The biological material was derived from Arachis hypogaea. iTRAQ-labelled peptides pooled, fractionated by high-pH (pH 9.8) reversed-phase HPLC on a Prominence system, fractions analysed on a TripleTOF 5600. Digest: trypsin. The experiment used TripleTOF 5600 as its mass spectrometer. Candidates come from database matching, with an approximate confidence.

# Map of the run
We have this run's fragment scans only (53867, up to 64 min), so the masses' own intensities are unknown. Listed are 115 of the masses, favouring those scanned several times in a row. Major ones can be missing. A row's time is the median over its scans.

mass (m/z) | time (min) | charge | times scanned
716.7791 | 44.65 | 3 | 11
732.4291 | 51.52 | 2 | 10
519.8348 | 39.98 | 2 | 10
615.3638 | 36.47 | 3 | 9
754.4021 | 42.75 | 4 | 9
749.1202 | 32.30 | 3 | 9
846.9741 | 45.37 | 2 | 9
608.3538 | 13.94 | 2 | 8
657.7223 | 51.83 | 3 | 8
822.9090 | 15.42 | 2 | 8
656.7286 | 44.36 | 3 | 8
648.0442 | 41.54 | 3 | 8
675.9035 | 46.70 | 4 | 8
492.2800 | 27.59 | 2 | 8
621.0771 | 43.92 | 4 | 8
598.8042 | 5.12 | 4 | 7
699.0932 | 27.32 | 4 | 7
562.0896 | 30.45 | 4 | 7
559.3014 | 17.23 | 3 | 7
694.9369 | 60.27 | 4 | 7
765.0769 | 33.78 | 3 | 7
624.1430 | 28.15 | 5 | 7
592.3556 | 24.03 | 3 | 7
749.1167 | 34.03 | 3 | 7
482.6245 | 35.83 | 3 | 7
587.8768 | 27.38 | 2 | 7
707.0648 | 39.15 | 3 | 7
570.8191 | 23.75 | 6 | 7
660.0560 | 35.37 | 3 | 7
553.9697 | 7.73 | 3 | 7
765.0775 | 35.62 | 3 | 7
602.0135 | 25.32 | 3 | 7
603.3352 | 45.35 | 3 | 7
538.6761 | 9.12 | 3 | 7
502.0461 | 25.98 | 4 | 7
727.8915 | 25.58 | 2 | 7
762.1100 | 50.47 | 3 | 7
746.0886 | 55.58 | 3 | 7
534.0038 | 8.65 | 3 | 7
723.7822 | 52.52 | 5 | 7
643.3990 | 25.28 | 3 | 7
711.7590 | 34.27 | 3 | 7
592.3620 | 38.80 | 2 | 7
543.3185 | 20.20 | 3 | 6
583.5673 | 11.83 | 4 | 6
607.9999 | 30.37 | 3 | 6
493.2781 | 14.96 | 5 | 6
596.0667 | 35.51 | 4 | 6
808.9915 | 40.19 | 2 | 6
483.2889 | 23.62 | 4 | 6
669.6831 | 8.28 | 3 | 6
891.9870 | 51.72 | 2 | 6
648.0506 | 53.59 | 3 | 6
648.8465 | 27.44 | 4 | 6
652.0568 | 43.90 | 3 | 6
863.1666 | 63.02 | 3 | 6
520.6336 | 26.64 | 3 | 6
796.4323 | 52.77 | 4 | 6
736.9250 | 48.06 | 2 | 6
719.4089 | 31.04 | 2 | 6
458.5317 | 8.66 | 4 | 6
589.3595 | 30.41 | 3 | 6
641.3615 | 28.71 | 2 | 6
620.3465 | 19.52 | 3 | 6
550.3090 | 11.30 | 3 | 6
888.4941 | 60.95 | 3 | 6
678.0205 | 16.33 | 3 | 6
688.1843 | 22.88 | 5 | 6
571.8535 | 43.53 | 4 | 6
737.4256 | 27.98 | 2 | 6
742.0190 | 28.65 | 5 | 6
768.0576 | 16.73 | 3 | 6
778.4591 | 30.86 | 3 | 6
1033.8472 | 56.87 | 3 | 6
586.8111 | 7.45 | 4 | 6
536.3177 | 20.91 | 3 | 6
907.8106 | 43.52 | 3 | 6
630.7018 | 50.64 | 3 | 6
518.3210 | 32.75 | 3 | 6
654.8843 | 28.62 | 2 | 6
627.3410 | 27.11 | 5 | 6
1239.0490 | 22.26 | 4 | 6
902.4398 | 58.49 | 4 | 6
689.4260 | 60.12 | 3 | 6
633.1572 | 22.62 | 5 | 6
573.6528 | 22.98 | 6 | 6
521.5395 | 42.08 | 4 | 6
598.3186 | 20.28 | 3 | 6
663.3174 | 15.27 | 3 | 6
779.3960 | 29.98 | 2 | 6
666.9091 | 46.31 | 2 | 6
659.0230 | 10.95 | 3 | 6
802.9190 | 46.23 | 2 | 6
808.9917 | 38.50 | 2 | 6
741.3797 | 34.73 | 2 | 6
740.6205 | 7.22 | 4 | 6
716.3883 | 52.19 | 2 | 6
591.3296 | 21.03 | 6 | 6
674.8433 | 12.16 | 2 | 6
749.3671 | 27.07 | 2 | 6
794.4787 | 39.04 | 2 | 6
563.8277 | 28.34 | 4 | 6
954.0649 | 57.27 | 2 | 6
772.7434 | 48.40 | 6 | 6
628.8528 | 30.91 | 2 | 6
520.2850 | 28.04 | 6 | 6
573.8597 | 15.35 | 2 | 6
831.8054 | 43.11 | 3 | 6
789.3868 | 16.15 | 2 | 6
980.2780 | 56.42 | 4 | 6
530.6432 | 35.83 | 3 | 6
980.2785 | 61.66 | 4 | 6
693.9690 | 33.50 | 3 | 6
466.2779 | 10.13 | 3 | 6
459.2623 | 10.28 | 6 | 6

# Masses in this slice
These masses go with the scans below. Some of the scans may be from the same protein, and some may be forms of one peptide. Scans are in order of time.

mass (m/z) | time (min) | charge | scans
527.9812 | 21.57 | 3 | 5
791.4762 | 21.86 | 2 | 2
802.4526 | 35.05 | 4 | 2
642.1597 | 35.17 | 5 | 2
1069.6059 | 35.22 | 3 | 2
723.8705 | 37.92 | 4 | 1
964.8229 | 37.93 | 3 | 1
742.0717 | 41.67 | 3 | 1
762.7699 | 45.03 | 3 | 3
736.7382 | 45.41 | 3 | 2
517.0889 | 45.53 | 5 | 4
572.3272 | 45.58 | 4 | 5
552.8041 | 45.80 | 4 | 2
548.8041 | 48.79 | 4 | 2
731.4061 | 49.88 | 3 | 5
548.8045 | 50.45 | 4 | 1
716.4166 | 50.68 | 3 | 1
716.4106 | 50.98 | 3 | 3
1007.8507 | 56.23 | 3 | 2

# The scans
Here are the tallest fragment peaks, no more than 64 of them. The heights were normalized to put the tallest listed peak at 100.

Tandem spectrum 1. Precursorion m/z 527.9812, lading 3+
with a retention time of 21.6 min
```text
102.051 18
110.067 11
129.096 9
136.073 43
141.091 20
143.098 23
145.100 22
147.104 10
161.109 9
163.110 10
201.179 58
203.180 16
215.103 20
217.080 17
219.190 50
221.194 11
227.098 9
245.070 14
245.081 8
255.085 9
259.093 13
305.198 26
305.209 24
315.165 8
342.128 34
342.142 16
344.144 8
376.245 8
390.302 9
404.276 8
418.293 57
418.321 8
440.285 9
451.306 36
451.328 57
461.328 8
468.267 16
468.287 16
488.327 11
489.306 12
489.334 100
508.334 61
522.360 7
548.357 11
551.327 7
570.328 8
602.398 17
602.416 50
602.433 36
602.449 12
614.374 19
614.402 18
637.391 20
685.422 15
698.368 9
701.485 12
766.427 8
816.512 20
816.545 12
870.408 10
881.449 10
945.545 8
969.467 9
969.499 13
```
What each peak is: {"y2 +GK[iTRAQ8plex]": 508.33, "y3 +E": 637.39, "y4 +E": 766.43, "y5 +D": 881.45, "b1 +[iTRAQ8plex]-L": 418.29, "b2 +A": 489.33, "b3 +I": 602.42, "b4 +V": 701.49, "b5 +D": 816.51, "b6 +E": 945.55, "a1": 390.30, "int VDE": 344.14, "intact tag": 305.21}
Suggested sequence: [iTRAQ8plex]-LAIVDEEGK[iTRAQ8plex]
Certainty: secure, 99%
Other contenders: -
Source protein: Glycosyltransferase (Ahy_B10g101298, A0A444WZ78)

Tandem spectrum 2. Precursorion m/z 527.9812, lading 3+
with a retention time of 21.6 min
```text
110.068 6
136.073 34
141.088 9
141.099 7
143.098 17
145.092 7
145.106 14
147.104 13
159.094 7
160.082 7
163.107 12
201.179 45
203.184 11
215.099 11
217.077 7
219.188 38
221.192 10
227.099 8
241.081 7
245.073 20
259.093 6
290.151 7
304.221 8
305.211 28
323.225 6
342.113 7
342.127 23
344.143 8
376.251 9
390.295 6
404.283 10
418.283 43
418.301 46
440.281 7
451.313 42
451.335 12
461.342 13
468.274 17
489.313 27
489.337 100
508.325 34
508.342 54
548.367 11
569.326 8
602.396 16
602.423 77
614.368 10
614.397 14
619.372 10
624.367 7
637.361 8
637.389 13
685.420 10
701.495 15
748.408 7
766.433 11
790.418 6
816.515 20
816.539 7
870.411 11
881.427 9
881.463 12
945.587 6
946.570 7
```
Same precursor as scan 1 and at about the same time. The peaks in common include scan 1's b2, b3, b4, b5, y2, y3, y4 and y5.
What each peak is: {"y1 +K[iTRAQ8plex]": 451.31, "y2 +G": 508.34, "y3 +E": 637.39, "y4 +E": 766.43, "y5 +D": 881.46, "b1 +[iTRAQ8plex]-L": 418.30, "b2 +A": 489.34, "b3 +I": 602.42, "b4 +V": 701.50, "b5 +D": 816.52, "y3-H2O": 619.37, "y4-H2O": 748.41, "a2": 461.34}
Suggested sequence: [iTRAQ8plex]-LAIVDEEGK[iTRAQ8plex]
Certainty: secure, 99%
Other contenders: -
Source protein: Glycosyltransferase (Ahy_B10g101298, A0A444WZ78)

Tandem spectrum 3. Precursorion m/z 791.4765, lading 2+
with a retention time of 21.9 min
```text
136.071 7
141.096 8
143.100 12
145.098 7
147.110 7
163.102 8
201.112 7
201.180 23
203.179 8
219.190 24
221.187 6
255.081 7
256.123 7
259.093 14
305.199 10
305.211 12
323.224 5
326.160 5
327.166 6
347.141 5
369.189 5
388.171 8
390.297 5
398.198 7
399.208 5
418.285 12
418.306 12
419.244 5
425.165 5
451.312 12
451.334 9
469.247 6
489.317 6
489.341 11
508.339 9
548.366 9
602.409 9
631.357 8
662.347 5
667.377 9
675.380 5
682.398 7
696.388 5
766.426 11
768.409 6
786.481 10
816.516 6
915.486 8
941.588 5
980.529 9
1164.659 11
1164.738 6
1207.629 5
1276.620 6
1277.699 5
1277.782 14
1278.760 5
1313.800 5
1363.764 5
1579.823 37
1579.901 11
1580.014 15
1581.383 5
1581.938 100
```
Same neutral mass as scan 1, in a different charge state and at about the same time. Shared peaks include that scan's b2, b3, b5, y2 and y4.
What each peak is: {"y1 +K[iTRAQ8plex]": 451.31, "y2 +G": 508.34, "y4 +EE": 766.43, "y6 +VD": 980.53, "y8 +AI": 1164.66, "b2 +[iTRAQ8plex]-LA": 489.34, "b3 +I": 602.41, "b5 +VD": 816.52, "a1": 390.30, "p": 1581.94, "intact tag": 305.21}
Suggested sequence: [iTRAQ8plex]-LAIVDEEGK[iTRAQ8plex]
Certainty: probable, 90%
Other contenders: -
Source protein: Glycosyltransferase (Ahy_B10g101298, A0A444WZ78)

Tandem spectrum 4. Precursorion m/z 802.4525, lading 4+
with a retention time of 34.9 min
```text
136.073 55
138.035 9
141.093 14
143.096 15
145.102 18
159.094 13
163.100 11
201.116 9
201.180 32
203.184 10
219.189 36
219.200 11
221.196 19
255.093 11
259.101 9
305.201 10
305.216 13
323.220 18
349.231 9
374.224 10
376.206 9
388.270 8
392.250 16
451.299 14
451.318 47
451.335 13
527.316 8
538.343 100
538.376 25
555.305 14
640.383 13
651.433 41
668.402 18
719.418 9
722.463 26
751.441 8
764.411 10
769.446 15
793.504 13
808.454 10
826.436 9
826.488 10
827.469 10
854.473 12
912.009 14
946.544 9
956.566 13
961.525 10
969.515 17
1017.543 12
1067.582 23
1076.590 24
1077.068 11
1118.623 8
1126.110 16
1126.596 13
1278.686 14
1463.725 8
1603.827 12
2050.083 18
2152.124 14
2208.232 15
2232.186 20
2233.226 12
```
What each peak is: {"y1 +K[iTRAQ8plex]": 451.32, "y2 +S": 538.34, "y3 +L": 651.43, "y4 +A": 722.46, "y5 +A": 793.50, "y6 +Y": 956.57, "b1 +[iTRAQ8plex]-S": 392.25, "b2 +Y": 555.31, "b3 +I": 668.40, "b4 +T": 769.45, "b10++": 854.47, "b11++ +D": 912.01, "b12++ +D": 969.52, "b14 +LT": 2152.12, "b14++": 1076.59, "b15++ +V": 1126.11, "b18++ +YAA": 1278.69, "b4-H2O": 751.44, "b5-H2O": 808.45, "b13-NH3++": 1017.54, "b14-H2O++": 1067.58, "b15-H2O": 2233.23, "a2": 527.32, "imm. Y": 136.07}
Suggested sequence: [iTRAQ8plex]-SYITGYQASK[iTRAQ8plex]DDLTVYAALSK[iTRAQ8plex]
Certainty: secure, 99%
Other contenders: -
Source protein: Translation elongation factor EF1B beta/delta subunit guanine nucleotide exchange domain-containing protein (Ahy_B09g095099, A0A444XCY9)

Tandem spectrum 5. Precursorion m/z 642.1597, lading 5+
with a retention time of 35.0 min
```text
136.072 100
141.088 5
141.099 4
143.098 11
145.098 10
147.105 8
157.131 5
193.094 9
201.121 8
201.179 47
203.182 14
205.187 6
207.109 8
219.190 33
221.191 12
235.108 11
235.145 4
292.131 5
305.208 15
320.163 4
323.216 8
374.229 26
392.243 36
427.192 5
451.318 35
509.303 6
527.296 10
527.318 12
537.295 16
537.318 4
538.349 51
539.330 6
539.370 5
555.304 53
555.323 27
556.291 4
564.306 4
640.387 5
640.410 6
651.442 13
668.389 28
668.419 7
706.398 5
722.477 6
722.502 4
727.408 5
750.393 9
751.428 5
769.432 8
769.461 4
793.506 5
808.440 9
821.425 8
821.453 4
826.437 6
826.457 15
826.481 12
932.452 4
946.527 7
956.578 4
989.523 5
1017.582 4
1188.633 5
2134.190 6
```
The same neutral mass as scan 4, in a different charge state and at about the same time. Shared peaks include scan 4's b3, b4, y1, y2, y3, y4, y5 and y6.
What each peak is: {"y1 +K[iTRAQ8plex]": 451.32, "y2 +S": 538.35, "y3 +L": 651.44, "y4 +A": 722.48, "y5 +A": 793.51, "y6 +Y": 956.58, "b1 +[iTRAQ8plex]-S": 392.24, "b2 +Y": 555.30, "b3 +I": 668.39, "b4 +T": 769.43, "b5 +G": 826.46, "b6 +Y": 989.52, "b8 +QA": 1188.63, "b2-H2O": 537.30, "b4-H2O": 751.43, "b5-H2O": 808.44, "a2": 527.32, "a3": 640.39, "int ASK[iTRAQ8plex]D": 706.40, "int SK[iTRAQ8plex]DD": 750.39}
Suggested sequence: [iTRAQ8plex]-SYITGYQASK[iTRAQ8plex]DDLTVYAALSK[iTRAQ8plex]
Certainty: secure, 99%
Other contenders: -
Source protein: Translation elongation factor EF1B beta/delta subunit guanine nucleotide exchange domain-containing protein (Ahy_B09g095099, A0A444XCY9)

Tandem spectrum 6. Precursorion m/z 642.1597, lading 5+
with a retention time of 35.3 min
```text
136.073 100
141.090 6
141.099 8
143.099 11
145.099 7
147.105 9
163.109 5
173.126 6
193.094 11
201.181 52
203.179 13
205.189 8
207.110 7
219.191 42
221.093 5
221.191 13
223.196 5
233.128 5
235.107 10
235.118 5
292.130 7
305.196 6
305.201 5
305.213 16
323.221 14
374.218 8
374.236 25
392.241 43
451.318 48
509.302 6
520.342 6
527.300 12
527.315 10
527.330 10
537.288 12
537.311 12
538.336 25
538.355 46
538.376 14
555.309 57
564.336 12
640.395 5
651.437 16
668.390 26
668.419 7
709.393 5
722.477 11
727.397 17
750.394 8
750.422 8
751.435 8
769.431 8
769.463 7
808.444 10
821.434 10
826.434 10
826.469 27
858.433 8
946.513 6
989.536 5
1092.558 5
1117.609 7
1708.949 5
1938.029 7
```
Same precursor as scan 5 and at about the same time. The peaks in common include that scan's b3, b4, b5, b6, y1, y2, y3 and y4.
What each peak is: {"y1 +K[iTRAQ8plex]": 451.32, "y2 +S": 538.36, "y3 +L": 651.44, "y4 +A": 722.48, "y11++": 750.42, "b1 +[iTRAQ8plex]-S": 392.24, "b2 +Y": 555.31, "b3 +I": 668.39, "b4 +T": 769.43, "b5 +G": 826.47, "b6 +Y": 989.54, "b12": 1938.03, "y2-H2O": 520.34, "b2-H2O": 537.29, "b4-H2O": 751.44, "b5-H2O": 808.44, "b15-NH3++": 1117.61, "a2": 527.32, "a3": 640.40, "int GY": 221.09, "int YA": 235.11, "int YQ": 292.13, "int SK[iTRAQ8plex]DD": 750.39, "imm. Y": 136.07, "intact tag": 305.21}
Suggested sequence: [iTRAQ8plex]-SYITGYQASK[iTRAQ8plex]DDLTVYAALSK[iTRAQ8plex]
Certainty: secure, 99%
Other contenders: -
Source protein: Translation elongation factor EF1B beta/delta subunit guanine nucleotide exchange domain-containing protein (Ahy_B09g095099, A0A444XCY9)

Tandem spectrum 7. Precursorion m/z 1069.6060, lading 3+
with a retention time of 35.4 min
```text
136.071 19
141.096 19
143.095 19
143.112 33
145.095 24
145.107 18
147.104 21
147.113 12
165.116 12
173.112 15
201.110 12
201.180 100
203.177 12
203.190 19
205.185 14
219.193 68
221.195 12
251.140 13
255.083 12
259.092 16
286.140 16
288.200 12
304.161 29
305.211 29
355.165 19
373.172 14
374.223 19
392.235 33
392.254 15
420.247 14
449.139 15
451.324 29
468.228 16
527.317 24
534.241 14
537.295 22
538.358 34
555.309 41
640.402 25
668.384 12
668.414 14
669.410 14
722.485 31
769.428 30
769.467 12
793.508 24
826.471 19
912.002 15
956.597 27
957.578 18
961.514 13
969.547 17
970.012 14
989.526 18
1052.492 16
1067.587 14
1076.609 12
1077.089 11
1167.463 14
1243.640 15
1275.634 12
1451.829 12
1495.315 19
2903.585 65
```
Same neutral mass as scan 4, in a different charge state. Recurring here: that scan's b2, b4, b11++, y1 and y5.
What each peak is: {"y1 +K[iTRAQ8plex]": 451.32, "y2 +S": 538.36, "y4 +AL": 722.49, "y5 +A": 793.51, "b2 +[iTRAQ8plex]-SY": 555.31, "b3 +I": 668.38, "b4 +T": 769.43, "b5 +G": 826.47, "b6 +Y": 989.53, "b9 +QAS": 1275.63, "b11++ +K[iTRAQ8plex]D": 912.00, "y12-H2O++": 957.58, "b2-H2O": 537.30, "b14-H2O++": 1067.59, "a2": 527.32, "a3": 640.40, "intact tag": 305.21}
Suggested sequence: [iTRAQ8plex]-SYITGYQASK[iTRAQ8plex]DDLTVYAALSK[iTRAQ8plex]
Certainty: secure, 99%
Other contenders: -
Source protein: Translation elongation factor EF1B beta/delta subunit guanine nucleotide exchange domain-containing protein (Ahy_B09g095099, A0A444XCY9)

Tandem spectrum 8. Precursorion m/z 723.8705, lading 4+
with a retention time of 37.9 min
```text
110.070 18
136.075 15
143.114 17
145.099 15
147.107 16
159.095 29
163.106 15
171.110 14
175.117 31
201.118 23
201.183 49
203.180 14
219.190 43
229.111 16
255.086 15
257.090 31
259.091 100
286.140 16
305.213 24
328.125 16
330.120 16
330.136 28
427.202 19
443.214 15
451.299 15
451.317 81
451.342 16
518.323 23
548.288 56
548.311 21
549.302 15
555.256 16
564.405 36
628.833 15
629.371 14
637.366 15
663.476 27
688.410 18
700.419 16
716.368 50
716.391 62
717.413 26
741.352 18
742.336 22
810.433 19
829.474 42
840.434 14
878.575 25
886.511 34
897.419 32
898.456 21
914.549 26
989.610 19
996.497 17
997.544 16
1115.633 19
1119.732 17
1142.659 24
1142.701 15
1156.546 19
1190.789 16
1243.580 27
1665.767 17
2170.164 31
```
What each peak is: {"y1 +R": 175.12, "y3 +HD": 427.20, "y4 +Q": 555.26, "y5 +W": 741.35, "y7 +GV": 897.42, "y8 +V": 996.50, "y9 +C[Carbamidomethyl]": 1156.55, "y10 +S": 1243.58, "y14": 1665.77, "b3 +[iTRAQ8plex]-GEG": 548.29, "b5 +PA": 716.39, "b6 +I": 829.47, "b7 +G": 886.51, "int GID": 286.14, "imm. H": 110.07, "imm. Y": 136.08, "intact tag": 305.21}
Suggested sequence: [iTRAQ8plex]-GEGPAIGIDLGTTYSC[Carbamidomethyl]VGVWQHDR
Certainty: secure, 99%
Other contenders: -
Source protein: Heat shock cognate 70 kDa protein (Ahy_A04g017187, A0A445DA98)

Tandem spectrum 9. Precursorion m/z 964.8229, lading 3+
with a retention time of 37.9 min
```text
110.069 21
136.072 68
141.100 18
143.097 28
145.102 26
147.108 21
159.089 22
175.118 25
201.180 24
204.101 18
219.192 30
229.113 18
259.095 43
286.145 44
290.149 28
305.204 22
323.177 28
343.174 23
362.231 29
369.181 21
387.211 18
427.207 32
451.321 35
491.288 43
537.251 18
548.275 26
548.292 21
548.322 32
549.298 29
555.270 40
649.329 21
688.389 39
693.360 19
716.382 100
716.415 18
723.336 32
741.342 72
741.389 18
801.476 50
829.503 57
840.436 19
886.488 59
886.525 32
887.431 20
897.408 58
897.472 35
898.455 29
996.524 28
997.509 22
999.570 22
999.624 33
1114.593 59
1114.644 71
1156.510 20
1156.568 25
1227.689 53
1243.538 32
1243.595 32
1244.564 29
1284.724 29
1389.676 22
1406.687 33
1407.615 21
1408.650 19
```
Same neutral mass as scan 8, at another charge and at about the same time. Shared peaks include scan 8's b3, b5, y1, y3 and y5.
What each peak is: {"y1 +R": 175.12, "y2 +D": 290.15, "y3 +H": 427.21, "y4 +Q": 555.27, "y5 +W": 741.34, "y9": 1156.51, "y10 +S": 1243.54, "b1 +[iTRAQ8plex]-G": 362.23, "b3 +EG": 548.29, "b5 +PA": 716.38, "b7 +IG": 886.49, "b8 +I": 999.57, "b9 +D": 1114.59, "b10 +L": 1227.69, "b11 +G": 1284.72, "y4-H2O": 537.25, "y5-H2O": 723.34, "a5": 688.39, "int GVW": 343.17, "imm. H": 110.07, "imm. Y": 136.07, "imm. W": 159.09}
Suggested sequence: [iTRAQ8plex]-GEGPAIGIDLGTTYSC[Carbamidomethyl]VGVWQHDR
Certainty: secure, 99%
Other contenders: -
Source protein: Heat shock cognate 70 kDa protein (Ahy_A04g017187, A0A445DA98)

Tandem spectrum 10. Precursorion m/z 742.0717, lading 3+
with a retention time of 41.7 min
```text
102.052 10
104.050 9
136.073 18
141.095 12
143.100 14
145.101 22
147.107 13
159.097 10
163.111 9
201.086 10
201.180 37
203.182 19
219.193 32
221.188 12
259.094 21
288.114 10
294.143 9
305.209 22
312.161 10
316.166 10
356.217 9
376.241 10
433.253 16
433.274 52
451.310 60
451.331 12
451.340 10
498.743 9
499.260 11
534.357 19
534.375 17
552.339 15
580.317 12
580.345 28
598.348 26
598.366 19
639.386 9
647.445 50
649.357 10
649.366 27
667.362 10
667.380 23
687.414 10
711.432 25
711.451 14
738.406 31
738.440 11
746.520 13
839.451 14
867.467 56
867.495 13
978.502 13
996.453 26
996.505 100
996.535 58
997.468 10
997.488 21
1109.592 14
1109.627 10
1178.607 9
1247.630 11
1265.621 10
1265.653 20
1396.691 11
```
What each peak is: {"y1 +K[iTRAQ8plex]": 451.31, "y2 +M[Oxidation]": 598.35, "y3 +L": 711.43, "y3++": 356.22, "b1 +[iTRAQ8plex]-Q": 433.27, "b2 +F": 580.35, "b3 +S": 667.38, "b4 +A": 738.41, "b5 +E": 867.47, "b6 +E": 996.51, "b7 +I": 1109.59, "y2-CH4SO": 534.36, "y3-CH4SO": 647.45, "b3-H2O": 649.36, "b6-H2O": 978.50, "b8-H2O": 1178.61, "b9-H2O": 1265.62, "b10-H2O": 1396.69, "a2": 552.34, "a3": 639.39, "int EE": 259.09, "imm. M": 104.05}
Suggested sequence: [iTRAQ8plex]-QFSAEEISSMVLM[Oxidation]K[iTRAQ8plex]
Certainty: secure, 99%
Other contenders: -
Source protein: a variant or close relative of Heat shock cognate 70 kDa protein (Ahy_A04g017187, A0A445DA98)

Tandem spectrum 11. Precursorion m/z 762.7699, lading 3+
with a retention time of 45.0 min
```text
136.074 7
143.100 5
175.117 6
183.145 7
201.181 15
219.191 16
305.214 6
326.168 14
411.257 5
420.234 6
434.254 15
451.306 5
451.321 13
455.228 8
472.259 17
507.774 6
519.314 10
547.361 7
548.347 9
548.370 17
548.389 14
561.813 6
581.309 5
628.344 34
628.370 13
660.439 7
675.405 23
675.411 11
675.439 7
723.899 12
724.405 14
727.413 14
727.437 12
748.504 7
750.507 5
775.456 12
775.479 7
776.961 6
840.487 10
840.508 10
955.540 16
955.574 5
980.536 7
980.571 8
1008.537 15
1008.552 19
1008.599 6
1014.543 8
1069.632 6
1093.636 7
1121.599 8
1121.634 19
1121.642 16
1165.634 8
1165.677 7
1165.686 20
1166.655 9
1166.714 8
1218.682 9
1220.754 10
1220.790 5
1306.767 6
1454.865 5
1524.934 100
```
What each peak is: {"y1 +R": 175.12, "y4 +PAE": 472.26, "y6 +GV": 628.34, "y7 +V": 727.41, "y8 +L": 840.49, "y9 +D": 955.54, "y11 +PL": 1165.68, "b3 +[iTRAQ8plex]-RVD": 675.41, "b6 +GFE": 1008.54, "b7 +I": 1121.63, "b8 +P": 1218.68, "b10++ +LD": 723.90, "y4-NH3": 455.23, "a7": 1093.64, "intact tag": 305.21, "b10++ M+1": 724.41}
Suggested sequence: [iTRAQ8plex]-RVDGFEIPLDLVGVPAER
Certainty: secure, 99%
Other contenders: -
Source protein: NAD-dependent epimerase/dehydratase domain-containing protein (Ahy_Scaffold1g107400, A0A444WVP5)

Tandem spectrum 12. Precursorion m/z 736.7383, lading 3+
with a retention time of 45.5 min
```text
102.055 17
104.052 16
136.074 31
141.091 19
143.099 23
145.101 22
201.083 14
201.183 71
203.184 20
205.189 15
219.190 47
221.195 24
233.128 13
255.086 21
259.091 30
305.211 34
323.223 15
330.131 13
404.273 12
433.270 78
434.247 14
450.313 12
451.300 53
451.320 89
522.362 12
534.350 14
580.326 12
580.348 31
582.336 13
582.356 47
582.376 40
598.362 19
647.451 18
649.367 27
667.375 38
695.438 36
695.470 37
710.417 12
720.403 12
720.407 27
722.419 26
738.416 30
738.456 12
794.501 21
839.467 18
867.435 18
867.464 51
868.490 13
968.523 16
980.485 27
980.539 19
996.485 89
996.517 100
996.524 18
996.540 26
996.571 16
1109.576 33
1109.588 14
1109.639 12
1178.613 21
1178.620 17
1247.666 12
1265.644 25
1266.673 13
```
Relative to scan 10, this peptide measures about 16.00 Da lighter. Shared peaks include that scan's b1, b2, b3, b4, b5, b6, b7 and y1. Shifted by that mass: scan 10's y2 to 582.36, y3 to 695.44.
What each peak is: {"y1 +K[iTRAQ8plex]": 451.32, "y2 +M": 582.36, "y3 +L": 695.44, "y4 +V": 794.50, "b1 +[iTRAQ8plex]-Q": 433.27, "b2 +F": 580.35, "b3 +S": 667.38, "b4 +A": 738.42, "b5 +E": 867.46, "b6 +E": 996.49, "b7 +I": 1109.58, "b3-H2O": 649.37, "b4-H2O": 720.40, "b8-H2O": 1178.61, "b9-H2O": 1265.64, "a4": 710.42, "int AEE": 330.13, "imm. E": 102.06, "imm. M": 104.05, "intact tag": 305.21}
Suggested sequence: [iTRAQ8plex]-QFSAEEISSMVLMK[iTRAQ8plex]
Certainty: secure, 99%
Other contenders: -
Source protein: a variant or close relative of Heat shock cognate 70 kDa protein (Ahy_A04g017187, A0A445DA98)

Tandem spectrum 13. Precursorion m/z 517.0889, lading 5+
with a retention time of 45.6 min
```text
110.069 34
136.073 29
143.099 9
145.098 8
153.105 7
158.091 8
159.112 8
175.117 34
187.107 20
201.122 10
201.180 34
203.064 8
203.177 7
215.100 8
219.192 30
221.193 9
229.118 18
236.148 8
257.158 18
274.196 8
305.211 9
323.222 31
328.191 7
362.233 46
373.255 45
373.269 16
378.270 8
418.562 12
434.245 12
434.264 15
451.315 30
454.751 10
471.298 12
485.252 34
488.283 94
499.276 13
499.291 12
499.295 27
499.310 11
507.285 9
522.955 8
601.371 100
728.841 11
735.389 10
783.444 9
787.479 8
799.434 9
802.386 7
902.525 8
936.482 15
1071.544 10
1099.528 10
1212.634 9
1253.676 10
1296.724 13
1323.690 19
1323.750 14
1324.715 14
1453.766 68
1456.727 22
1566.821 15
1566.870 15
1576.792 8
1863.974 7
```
What each peak is: {"y1 +K[iTRAQ8plex]": 451.32, "b4": 799.43, "b5 +H": 936.48, "b6 +Y": 1099.53, "b7 +I": 1212.63, "b9 +ED": 1456.73, "b9++": 728.84, "b10++ +F": 802.39, "a6": 1071.54, "imm. H": 110.07, "imm. Y": 136.07, "intact tag": 305.21}
Suggested sequence: [iTRAQ8plex]-EIHDHYIEDFIAVLQK[iTRAQ8plex] via the M+3 peak
Certainty: outside chance, 35%
Other contenders: [iTRAQ8plex]-EIHDHYIEDFIAVLQ[Deamidated]K[iTRAQ8plex] via the M+2 peak - outside chance, 10%
The 1 Da shift has two readings: isotope or deamidation.
Source protein: Glycosyltransferase (Ahy_B10g101298, A0A444WZ78), if the peptide is right

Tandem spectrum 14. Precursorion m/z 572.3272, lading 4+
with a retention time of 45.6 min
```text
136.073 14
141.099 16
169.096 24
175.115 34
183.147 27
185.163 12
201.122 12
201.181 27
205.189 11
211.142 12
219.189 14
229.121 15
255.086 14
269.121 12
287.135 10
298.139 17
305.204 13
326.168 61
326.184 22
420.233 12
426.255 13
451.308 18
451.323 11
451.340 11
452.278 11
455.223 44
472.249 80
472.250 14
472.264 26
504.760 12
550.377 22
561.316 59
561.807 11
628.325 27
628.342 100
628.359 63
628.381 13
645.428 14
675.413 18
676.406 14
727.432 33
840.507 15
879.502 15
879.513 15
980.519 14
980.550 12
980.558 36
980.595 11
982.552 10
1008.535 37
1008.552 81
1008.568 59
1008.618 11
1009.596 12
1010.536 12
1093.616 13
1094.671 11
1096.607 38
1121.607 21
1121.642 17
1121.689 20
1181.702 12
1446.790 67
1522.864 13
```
The same neutral mass as scan 11, in a different charge state. Recurring here: scan 11's b3, b6, b7, y1, y4, y6 and y8.
What each peak is: {"y1 +R": 175.12, "y4 +PAE": 472.25, "y6 +GV": 628.34, "y8 +LV": 840.51, "b3 +[iTRAQ8plex]-RVD": 675.41, "b5 +GF": 879.50, "b6 +E": 1008.54, "b7 +I": 1121.64, "b7++": 561.32, "b10 +PLD": 1446.79, "y2-NH3": 287.14, "y4-NH3": 455.22, "a6": 980.55, "int PAE": 298.14}
Suggested sequence: [iTRAQ8plex]-RVDGFEIPLDLVGVPAER
Certainty: probable, 90%
Other contenders: -
Source protein: NAD-dependent epimerase/dehydratase domain-containing protein (Ahy_Scaffold1g107400, A0A444WVP5)

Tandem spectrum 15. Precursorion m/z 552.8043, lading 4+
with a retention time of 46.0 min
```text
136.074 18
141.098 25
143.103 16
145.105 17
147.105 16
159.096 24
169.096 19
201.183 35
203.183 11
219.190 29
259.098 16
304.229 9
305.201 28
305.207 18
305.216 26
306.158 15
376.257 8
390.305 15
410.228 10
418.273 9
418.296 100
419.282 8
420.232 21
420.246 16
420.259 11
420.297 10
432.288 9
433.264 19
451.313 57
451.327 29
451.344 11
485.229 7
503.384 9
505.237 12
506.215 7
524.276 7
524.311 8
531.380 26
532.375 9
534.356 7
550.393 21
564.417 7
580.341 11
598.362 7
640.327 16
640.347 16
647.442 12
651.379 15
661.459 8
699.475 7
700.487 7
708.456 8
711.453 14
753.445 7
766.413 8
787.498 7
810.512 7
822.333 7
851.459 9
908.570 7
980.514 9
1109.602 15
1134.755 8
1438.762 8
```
What each peak is: {"y1 +K[iTRAQ8plex]": 451.31, "y2 +M[Oxidation]": 598.36, "y4 +VL": 810.51, "b1 +[iTRAQ8plex]-Q": 433.26, "b2 +F": 580.34, "b3 +A": 651.38, "b5 +AE": 851.46, "b6 +E": 980.51, "y2-CH4SO": 534.36, "y3-CH4SO": 647.44, "intact tag": 305.22}
Suggested sequence: [iTRAQ8plex]-QFAAEEISSMVLM[Oxidation]K[iTRAQ8plex]
Certainty: probable, 90%
Other contenders: -
Source protein: a variant or close relative of Heat shock cognate 70 kDa protein (Ahy_A04g017187, A0A445DA98)

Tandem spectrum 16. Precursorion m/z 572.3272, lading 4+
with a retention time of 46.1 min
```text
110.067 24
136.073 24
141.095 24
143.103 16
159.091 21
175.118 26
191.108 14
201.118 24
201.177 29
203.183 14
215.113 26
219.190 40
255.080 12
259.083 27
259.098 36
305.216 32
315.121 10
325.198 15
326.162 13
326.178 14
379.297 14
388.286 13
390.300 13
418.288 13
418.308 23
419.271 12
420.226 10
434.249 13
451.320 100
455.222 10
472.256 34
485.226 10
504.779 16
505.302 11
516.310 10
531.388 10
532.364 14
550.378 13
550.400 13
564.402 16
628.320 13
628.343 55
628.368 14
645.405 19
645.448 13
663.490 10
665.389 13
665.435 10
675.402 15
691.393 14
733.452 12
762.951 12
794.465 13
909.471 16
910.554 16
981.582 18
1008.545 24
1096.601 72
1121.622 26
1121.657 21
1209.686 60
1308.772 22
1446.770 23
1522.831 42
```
Same precursor as scan 14 and at about the same time. The peaks in common include that scan's b3, b6, b7, b10, y1, y4 and y6.
What each peak is: {"y1 +R": 175.12, "y4 +PAE": 472.26, "y6 +GV": 628.34, "b3 +[iTRAQ8plex]-RVD": 675.40, "b6 +GFE": 1008.55, "b6++": 504.78, "b7 +I": 1121.62, "b10 +PLD": 1446.77, "y4-NH3": 455.22}
Suggested sequence: [iTRAQ8plex]-RVDGFEIPLDLVGVPAER
Certainty: probable, 90%
Other contenders: -
Source protein: NAD-dependent epimerase/dehydratase domain-containing protein (Ahy_Scaffold1g107400, A0A444WVP5)

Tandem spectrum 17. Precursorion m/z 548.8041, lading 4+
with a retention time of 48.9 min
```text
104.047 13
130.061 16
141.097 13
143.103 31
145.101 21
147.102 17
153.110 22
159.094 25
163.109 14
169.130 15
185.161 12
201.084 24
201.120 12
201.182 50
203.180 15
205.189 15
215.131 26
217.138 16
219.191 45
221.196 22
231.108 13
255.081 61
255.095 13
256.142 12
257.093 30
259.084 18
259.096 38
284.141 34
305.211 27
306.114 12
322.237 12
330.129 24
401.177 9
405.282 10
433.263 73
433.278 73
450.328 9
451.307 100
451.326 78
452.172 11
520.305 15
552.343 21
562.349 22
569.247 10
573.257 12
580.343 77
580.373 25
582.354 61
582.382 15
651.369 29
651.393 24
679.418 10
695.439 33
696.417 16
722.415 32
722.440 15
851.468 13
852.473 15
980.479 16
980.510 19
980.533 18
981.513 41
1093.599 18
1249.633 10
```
Relative to scan 15, the neutral mass is about 16.00 Da lighter. Shared peaks include that scan's b2, b3, b5 and b6. Shifted by that mass: that scan's y2 to 582.35.
What each peak is: {"y1 +K[iTRAQ8plex]": 451.33, "y2 +M": 582.35, "y3 +L": 695.44, "b1 +[iTRAQ8plex]-Q": 433.28, "b2 +F": 580.34, "b3 +A": 651.37, "b4 +A": 722.42, "b5 +E": 851.47, "b6 +E": 980.51, "b7 +I": 1093.60, "b9-H2O": 1249.63, "a1": 405.28, "a2": 552.34, "int SSM": 306.11, "int AEE": 330.13}
Suggested sequence: [iTRAQ8plex]-QFAAEEISSMVLMK[iTRAQ8plex]
Certainty: secure, 99%
Other contenders: -
Source protein: a variant or close relative of Heat shock cognate 70 kDa protein (Ahy_A04g017187, A0A445DA98)

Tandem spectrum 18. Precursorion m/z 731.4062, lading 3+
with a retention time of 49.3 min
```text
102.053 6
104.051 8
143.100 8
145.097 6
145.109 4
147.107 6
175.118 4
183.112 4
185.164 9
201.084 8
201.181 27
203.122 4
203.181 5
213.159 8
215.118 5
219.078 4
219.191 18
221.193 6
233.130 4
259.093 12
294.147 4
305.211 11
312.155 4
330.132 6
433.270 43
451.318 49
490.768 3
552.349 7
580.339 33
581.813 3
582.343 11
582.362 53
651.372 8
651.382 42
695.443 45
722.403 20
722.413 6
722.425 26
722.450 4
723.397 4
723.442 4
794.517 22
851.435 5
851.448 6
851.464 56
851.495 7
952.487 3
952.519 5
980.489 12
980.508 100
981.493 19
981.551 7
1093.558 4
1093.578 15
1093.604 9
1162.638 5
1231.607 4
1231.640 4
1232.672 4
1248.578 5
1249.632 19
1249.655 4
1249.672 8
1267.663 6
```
Same neutral mass as scan 17, at another charge and at about the same time. Shared peaks include that scan's b3, b4, b5, b6, b7, y1, y2 and y3.
What each peak is: {"y1 +K[iTRAQ8plex]": 451.32, "y2 +M": 582.36, "y3 +L": 695.44, "y4 +V": 794.52, "b1 +[iTRAQ8plex]-Q": 433.27, "b2 +F": 580.34, "b3 +A": 651.37, "b4 +A": 722.41, "b5 +E": 851.46, "b6 +E": 980.51, "b7 +I": 1093.58, "b9 +SS": 1267.66, "b9-H2O": 1249.63, "a2": 552.35, "int VL-CO": 185.16, "int VL": 213.16, "int SM": 219.08, "int EE": 259.09, "int AEE": 330.13, "imm. M": 104.05, "intact tag": 305.21}
Suggested sequence: [iTRAQ8plex]-QFAAEEISSMVLMK[iTRAQ8plex]
Certainty: secure, 99%
Other contenders: -
Source protein: a variant or close relative of Heat shock cognate 70 kDa protein (Ahy_A04g017187, A0A445DA98)

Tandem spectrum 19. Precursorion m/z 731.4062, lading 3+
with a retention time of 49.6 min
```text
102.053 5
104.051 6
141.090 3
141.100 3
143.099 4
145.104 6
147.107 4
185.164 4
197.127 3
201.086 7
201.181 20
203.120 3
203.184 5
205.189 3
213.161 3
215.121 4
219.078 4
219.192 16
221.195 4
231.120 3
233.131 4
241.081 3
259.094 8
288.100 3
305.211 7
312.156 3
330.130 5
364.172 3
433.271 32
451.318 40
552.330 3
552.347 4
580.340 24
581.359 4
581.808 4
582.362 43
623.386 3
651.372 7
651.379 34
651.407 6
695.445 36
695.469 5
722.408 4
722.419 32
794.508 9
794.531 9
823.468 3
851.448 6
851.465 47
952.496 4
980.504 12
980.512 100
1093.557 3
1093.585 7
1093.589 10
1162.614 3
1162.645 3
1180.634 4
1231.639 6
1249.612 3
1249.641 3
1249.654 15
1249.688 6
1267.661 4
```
The same precursor as scan 18 and at about the same time. The peaks in common include that scan's b5, b6, b7, b9, y1, y2, y3 and y4.
What each peak is: {"y1 +K[iTRAQ8plex]": 451.32, "y2 +M": 582.36, "y3 +L": 695.45, "y4 +V": 794.51, "b1 +[iTRAQ8plex]-Q": 433.27, "b2 +F": 580.34, "b3 +A": 651.38, "b4 +A": 722.42, "b5 +E": 851.45, "b6 +E": 980.50, "b7 +I": 1093.59, "b8 +S": 1180.63, "b9 +S": 1267.66, "b8-H2O": 1162.61, "b9-H2O": 1249.64, "a2": 552.35, "a3": 623.39, "a5": 823.47, "int VL-CO": 185.16, "int AE": 201.09, "int VL": 213.16, "int SM": 219.08, "int EE-H2O": 241.08, "int EE": 259.09, "int AEE": 330.13, "imm. M": 104.05}
Suggested sequence: [iTRAQ8plex]-QFAAEEISSMVLMK[iTRAQ8plex]
Certainty: secure, 99%
Other contenders: -
Source protein: a variant or close relative of Heat shock cognate 70 kDa protein (Ahy_A04g017187, A0A445DA98)

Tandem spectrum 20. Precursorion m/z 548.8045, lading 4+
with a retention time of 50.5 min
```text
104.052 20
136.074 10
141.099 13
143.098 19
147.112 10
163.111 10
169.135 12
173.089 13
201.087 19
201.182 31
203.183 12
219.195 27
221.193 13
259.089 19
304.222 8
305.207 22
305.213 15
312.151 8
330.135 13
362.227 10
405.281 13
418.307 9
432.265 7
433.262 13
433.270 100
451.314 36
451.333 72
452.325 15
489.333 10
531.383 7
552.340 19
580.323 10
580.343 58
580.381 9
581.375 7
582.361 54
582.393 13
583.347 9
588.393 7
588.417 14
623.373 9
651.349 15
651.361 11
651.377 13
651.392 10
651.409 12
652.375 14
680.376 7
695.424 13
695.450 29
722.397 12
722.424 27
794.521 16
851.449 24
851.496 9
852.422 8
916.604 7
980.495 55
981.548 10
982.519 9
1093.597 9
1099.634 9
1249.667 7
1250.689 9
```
Same precursor as scan 17, but 2 min later. The peaks in common include that scan's b3, b4, b5, b6, b7, y1, y2 and y3.
What each peak is: {"y1 +K[iTRAQ8plex]": 451.31, "y2 +M": 582.36, "y3 +L": 695.45, "y4 +V": 794.52, "y7 +SSM": 1099.63, "b1 +[iTRAQ8plex]-Q": 433.27, "b2 +F": 580.34, "b3 +A": 651.38, "b4 +A": 722.42, "b5 +E": 851.45, "b6 +E": 980.50, "b7 +I": 1093.60, "b9-H2O": 1249.67, "a1": 405.28, "a2": 552.34, "a3": 623.37, "int AE": 201.09, "imm. M": 104.05, "intact tag": 305.21}
Suggested sequence: [iTRAQ8plex]-QFAAEEISSMVLMK[iTRAQ8plex]
Certainty: secure, 99%
Other contenders: -
Source protein: a variant or close relative of Heat shock cognate 70 kDa protein (Ahy_A04g017187, A0A445DA98)

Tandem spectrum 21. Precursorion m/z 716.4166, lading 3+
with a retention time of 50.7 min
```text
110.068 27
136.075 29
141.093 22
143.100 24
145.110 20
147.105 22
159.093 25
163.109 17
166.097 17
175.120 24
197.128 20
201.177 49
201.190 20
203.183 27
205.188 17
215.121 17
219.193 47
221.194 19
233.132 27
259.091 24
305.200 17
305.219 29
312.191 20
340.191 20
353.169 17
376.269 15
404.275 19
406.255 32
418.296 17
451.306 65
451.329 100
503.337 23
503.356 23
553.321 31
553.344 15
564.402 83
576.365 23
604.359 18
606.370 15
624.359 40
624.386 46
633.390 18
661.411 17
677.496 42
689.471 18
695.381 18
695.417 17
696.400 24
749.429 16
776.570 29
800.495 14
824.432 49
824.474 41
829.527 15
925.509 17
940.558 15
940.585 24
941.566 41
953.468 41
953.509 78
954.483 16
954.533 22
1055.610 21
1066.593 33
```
What each peak is: {"y2 +IK[iTRAQ8plex]": 564.40, "y3 +L": 677.50, "y4 +V": 776.57, "b1 +[iTRAQ8plex]-T": 406.26, "b2 +F": 553.32, "b3 +A": 624.36, "b5 +AE": 824.43, "b6 +E": 953.47, "b7 +I": 1066.59}
Suggested sequence: [iTRAQ8plex]-TFAAEEISSMVLIK[iTRAQ8plex]
Certainty: secure, 99%
Other contenders: -
Source protein: a variant or close relative of Heat shock cognate 70 kDa protein (Ahy_A04g017187, A0A445DA98)

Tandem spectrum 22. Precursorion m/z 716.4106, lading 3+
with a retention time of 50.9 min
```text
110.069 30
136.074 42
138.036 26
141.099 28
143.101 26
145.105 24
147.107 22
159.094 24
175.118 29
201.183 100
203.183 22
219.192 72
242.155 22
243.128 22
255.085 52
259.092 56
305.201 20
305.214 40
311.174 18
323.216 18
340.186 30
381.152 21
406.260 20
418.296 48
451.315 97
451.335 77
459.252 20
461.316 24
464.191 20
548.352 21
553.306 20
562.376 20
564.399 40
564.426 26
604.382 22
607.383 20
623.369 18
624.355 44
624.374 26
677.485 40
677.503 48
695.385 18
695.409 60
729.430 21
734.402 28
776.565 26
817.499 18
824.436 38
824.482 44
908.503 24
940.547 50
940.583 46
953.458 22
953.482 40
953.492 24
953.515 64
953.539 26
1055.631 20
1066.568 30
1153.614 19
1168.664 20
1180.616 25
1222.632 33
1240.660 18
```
The same precursor as scan 21 and at about the same time. The peaks in common include that scan's b1, b3, b5, y2, y3 and y4.
What each peak is: {"y1 +K[iTRAQ8plex]": 451.32, "y2 +I": 564.40, "y3 +L": 677.49, "y4 +V": 776.57, "b1 +[iTRAQ8plex]-T": 406.26, "b3 +FA": 624.37, "b4 +A": 695.41, "b5 +E": 824.44, "b6 +E": 953.49, "b7 +I": 1066.57, "b8 +S": 1153.61, "b9 +S": 1240.66, "b9-H2O": 1222.63, "intact tag": 305.21}
Suggested sequence: [iTRAQ8plex]-TFAAEEISSMVLIK[iTRAQ8plex]
Certainty: secure, 99%
Other contenders: -
Source protein: a variant or close relative of Heat shock cognate 70 kDa protein (Ahy_A04g017187, A0A445DA98)

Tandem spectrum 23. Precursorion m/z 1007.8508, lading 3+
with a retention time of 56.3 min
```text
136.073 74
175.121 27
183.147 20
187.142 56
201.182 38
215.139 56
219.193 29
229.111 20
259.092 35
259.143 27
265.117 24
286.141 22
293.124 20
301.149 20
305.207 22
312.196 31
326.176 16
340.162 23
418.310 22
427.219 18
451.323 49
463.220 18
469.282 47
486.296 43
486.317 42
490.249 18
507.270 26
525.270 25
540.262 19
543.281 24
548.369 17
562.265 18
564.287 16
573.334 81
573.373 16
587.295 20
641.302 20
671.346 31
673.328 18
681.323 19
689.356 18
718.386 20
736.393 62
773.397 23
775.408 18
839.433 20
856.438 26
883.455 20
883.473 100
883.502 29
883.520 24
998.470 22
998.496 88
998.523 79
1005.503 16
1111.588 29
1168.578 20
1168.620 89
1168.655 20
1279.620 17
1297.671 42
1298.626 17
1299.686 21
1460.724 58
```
What each peak is: {"y1 +R": 175.12, "y4 +PIT": 486.30, "y5 +S": 573.33, "y6 +Y": 736.39, "y7 +F": 883.47, "y8 +D": 998.50, "y9 +I": 1111.59, "y10 +G": 1168.62, "y12 +YE": 1460.72, "b2 +TL": 215.14, "b5 +SST": 490.25, "b7 +AQ": 689.36, "y2-NH3": 259.14, "y4-NH3": 469.28, "y6-H2O": 718.39, "y11-H2O": 1279.62, "b6-H2O": 543.28, "b7-H2O": 671.35, "a2": 187.14, "int GID": 286.14, "int PIT": 312.20, "int LYEG": 463.22, "imm. Y": 136.07}
Suggested sequence: TLSSTAQTTIEIDSLYEGIDFYSPITR
Certainty: probable, 90%
Other contenders: -
Source protein: a variant or close relative of Heat shock cognate 70 kDa protein (Ahy_A04g017187, A0A445DA98)

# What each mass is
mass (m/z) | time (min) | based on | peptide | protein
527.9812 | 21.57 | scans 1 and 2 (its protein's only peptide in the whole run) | [iTRAQ8plex]-LAIVDEEGK[iTRAQ8plex] | Glycosyltransferase (A0A444WZ78) (rests on one peptide)
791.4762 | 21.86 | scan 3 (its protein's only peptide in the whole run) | [iTRAQ8plex]-LAIVDEEGK[iTRAQ8plex] | Glycosyltransferase (A0A444WZ78) (rests on one peptide)
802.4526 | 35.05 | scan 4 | [iTRAQ8plex]-SYITGYQASK[iTRAQ8plex]DDLTVYAALSK[iTRAQ8plex] | Translation elongation factor EF1B beta/delta subunit guanine nucleotide exchange domain-containing protein (A0A444XCY9)
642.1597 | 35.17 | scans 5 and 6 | [iTRAQ8plex]-SYITGYQASK[iTRAQ8plex]DDLTVYAALSK[iTRAQ8plex] | Translation elongation factor EF1B beta/delta subunit guanine nucleotide exchange domain-containing protein (A0A444XCY9)
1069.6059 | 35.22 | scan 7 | [iTRAQ8plex]-SYITGYQASK[iTRAQ8plex]DDLTVYAALSK[iTRAQ8plex] | Translation elongation factor EF1B beta/delta subunit guanine nucleotide exchange domain-containing protein (A0A444XCY9)
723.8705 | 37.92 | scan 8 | [iTRAQ8plex]-GEGPAIGIDLGTTYSC[Carbamidomethyl]VGVWQHDR | Heat shock cognate 70 kDa protein (A0A445DA98)
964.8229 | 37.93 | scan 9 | [iTRAQ8plex]-GEGPAIGIDLGTTYSC[Carbamidomethyl]VGVWQHDR | Heat shock cognate 70 kDa protein (A0A445DA98)
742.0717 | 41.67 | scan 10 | [iTRAQ8plex]-QFSAEEISSMVLM[Oxidation]K[iTRAQ8plex] | a variant or close relative of Heat shock cognate 70 kDa protein (A0A445DA98)
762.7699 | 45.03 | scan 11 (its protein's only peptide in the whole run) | [iTRAQ8plex]-RVDGFEIPLDLVGVPAER | NAD-dependent epimerase/dehydratase domain-containing protein (A0A444WVP5) (rests on one peptide)
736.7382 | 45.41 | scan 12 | [iTRAQ8plex]-QFSAEEISSMVLMK[iTRAQ8plex] | a variant or close relative of Heat shock cognate 70 kDa protein (A0A445DA98)
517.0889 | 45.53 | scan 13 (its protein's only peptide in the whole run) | [iTRAQ8plex]-EIHDHYIEDFIAVLQK[iTRAQ8plex] via the M+3 peak (only a guess) | Glycosyltransferase (A0A444WZ78), if the peptide is right (rests on one peptide)
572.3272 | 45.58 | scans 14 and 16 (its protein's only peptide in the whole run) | [iTRAQ8plex]-RVDGFEIPLDLVGVPAER | NAD-dependent epimerase/dehydratase domain-containing protein (A0A444WVP5) (rests on one peptide)
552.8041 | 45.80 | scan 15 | [iTRAQ8plex]-QFAAEEISSMVLM[Oxidation]K[iTRAQ8plex] | a variant or close relative of Heat shock cognate 70 kDa protein (A0A445DA98)
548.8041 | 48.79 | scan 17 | [iTRAQ8plex]-QFAAEEISSMVLMK[iTRAQ8plex] | a variant or close relative of Heat shock cognate 70 kDa protein (A0A445DA98)
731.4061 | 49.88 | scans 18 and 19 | [iTRAQ8plex]-QFAAEEISSMVLMK[iTRAQ8plex] | a variant or close relative of Heat shock cognate 70 kDa protein (A0A445DA98)
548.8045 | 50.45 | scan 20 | [iTRAQ8plex]-QFAAEEISSMVLMK[iTRAQ8plex] | a variant or close relative of Heat shock cognate 70 kDa protein (A0A445DA98)
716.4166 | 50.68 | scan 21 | [iTRAQ8plex]-TFAAEEISSMVLIK[iTRAQ8plex] | a variant or close relative of Heat shock cognate 70 kDa protein (A0A445DA98)
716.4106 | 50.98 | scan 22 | [iTRAQ8plex]-TFAAEEISSMVLIK[iTRAQ8plex] | a variant or close relative of Heat shock cognate 70 kDa protein (A0A445DA98)
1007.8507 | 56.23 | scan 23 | TLSSTAQTTIEIDSLYEGIDFYSPITR | a variant or close relative of Heat shock cognate 70 kDa protein (A0A445DA98)

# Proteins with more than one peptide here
- Scans 8, 9, 10, 12, 15, 17, 18, 19, 20, 21, 22 and 23: 5 peptides of Heat shock cognate 70 kDa protein (Ahy_A04g017187, A0A445DA98) or of its close relatives.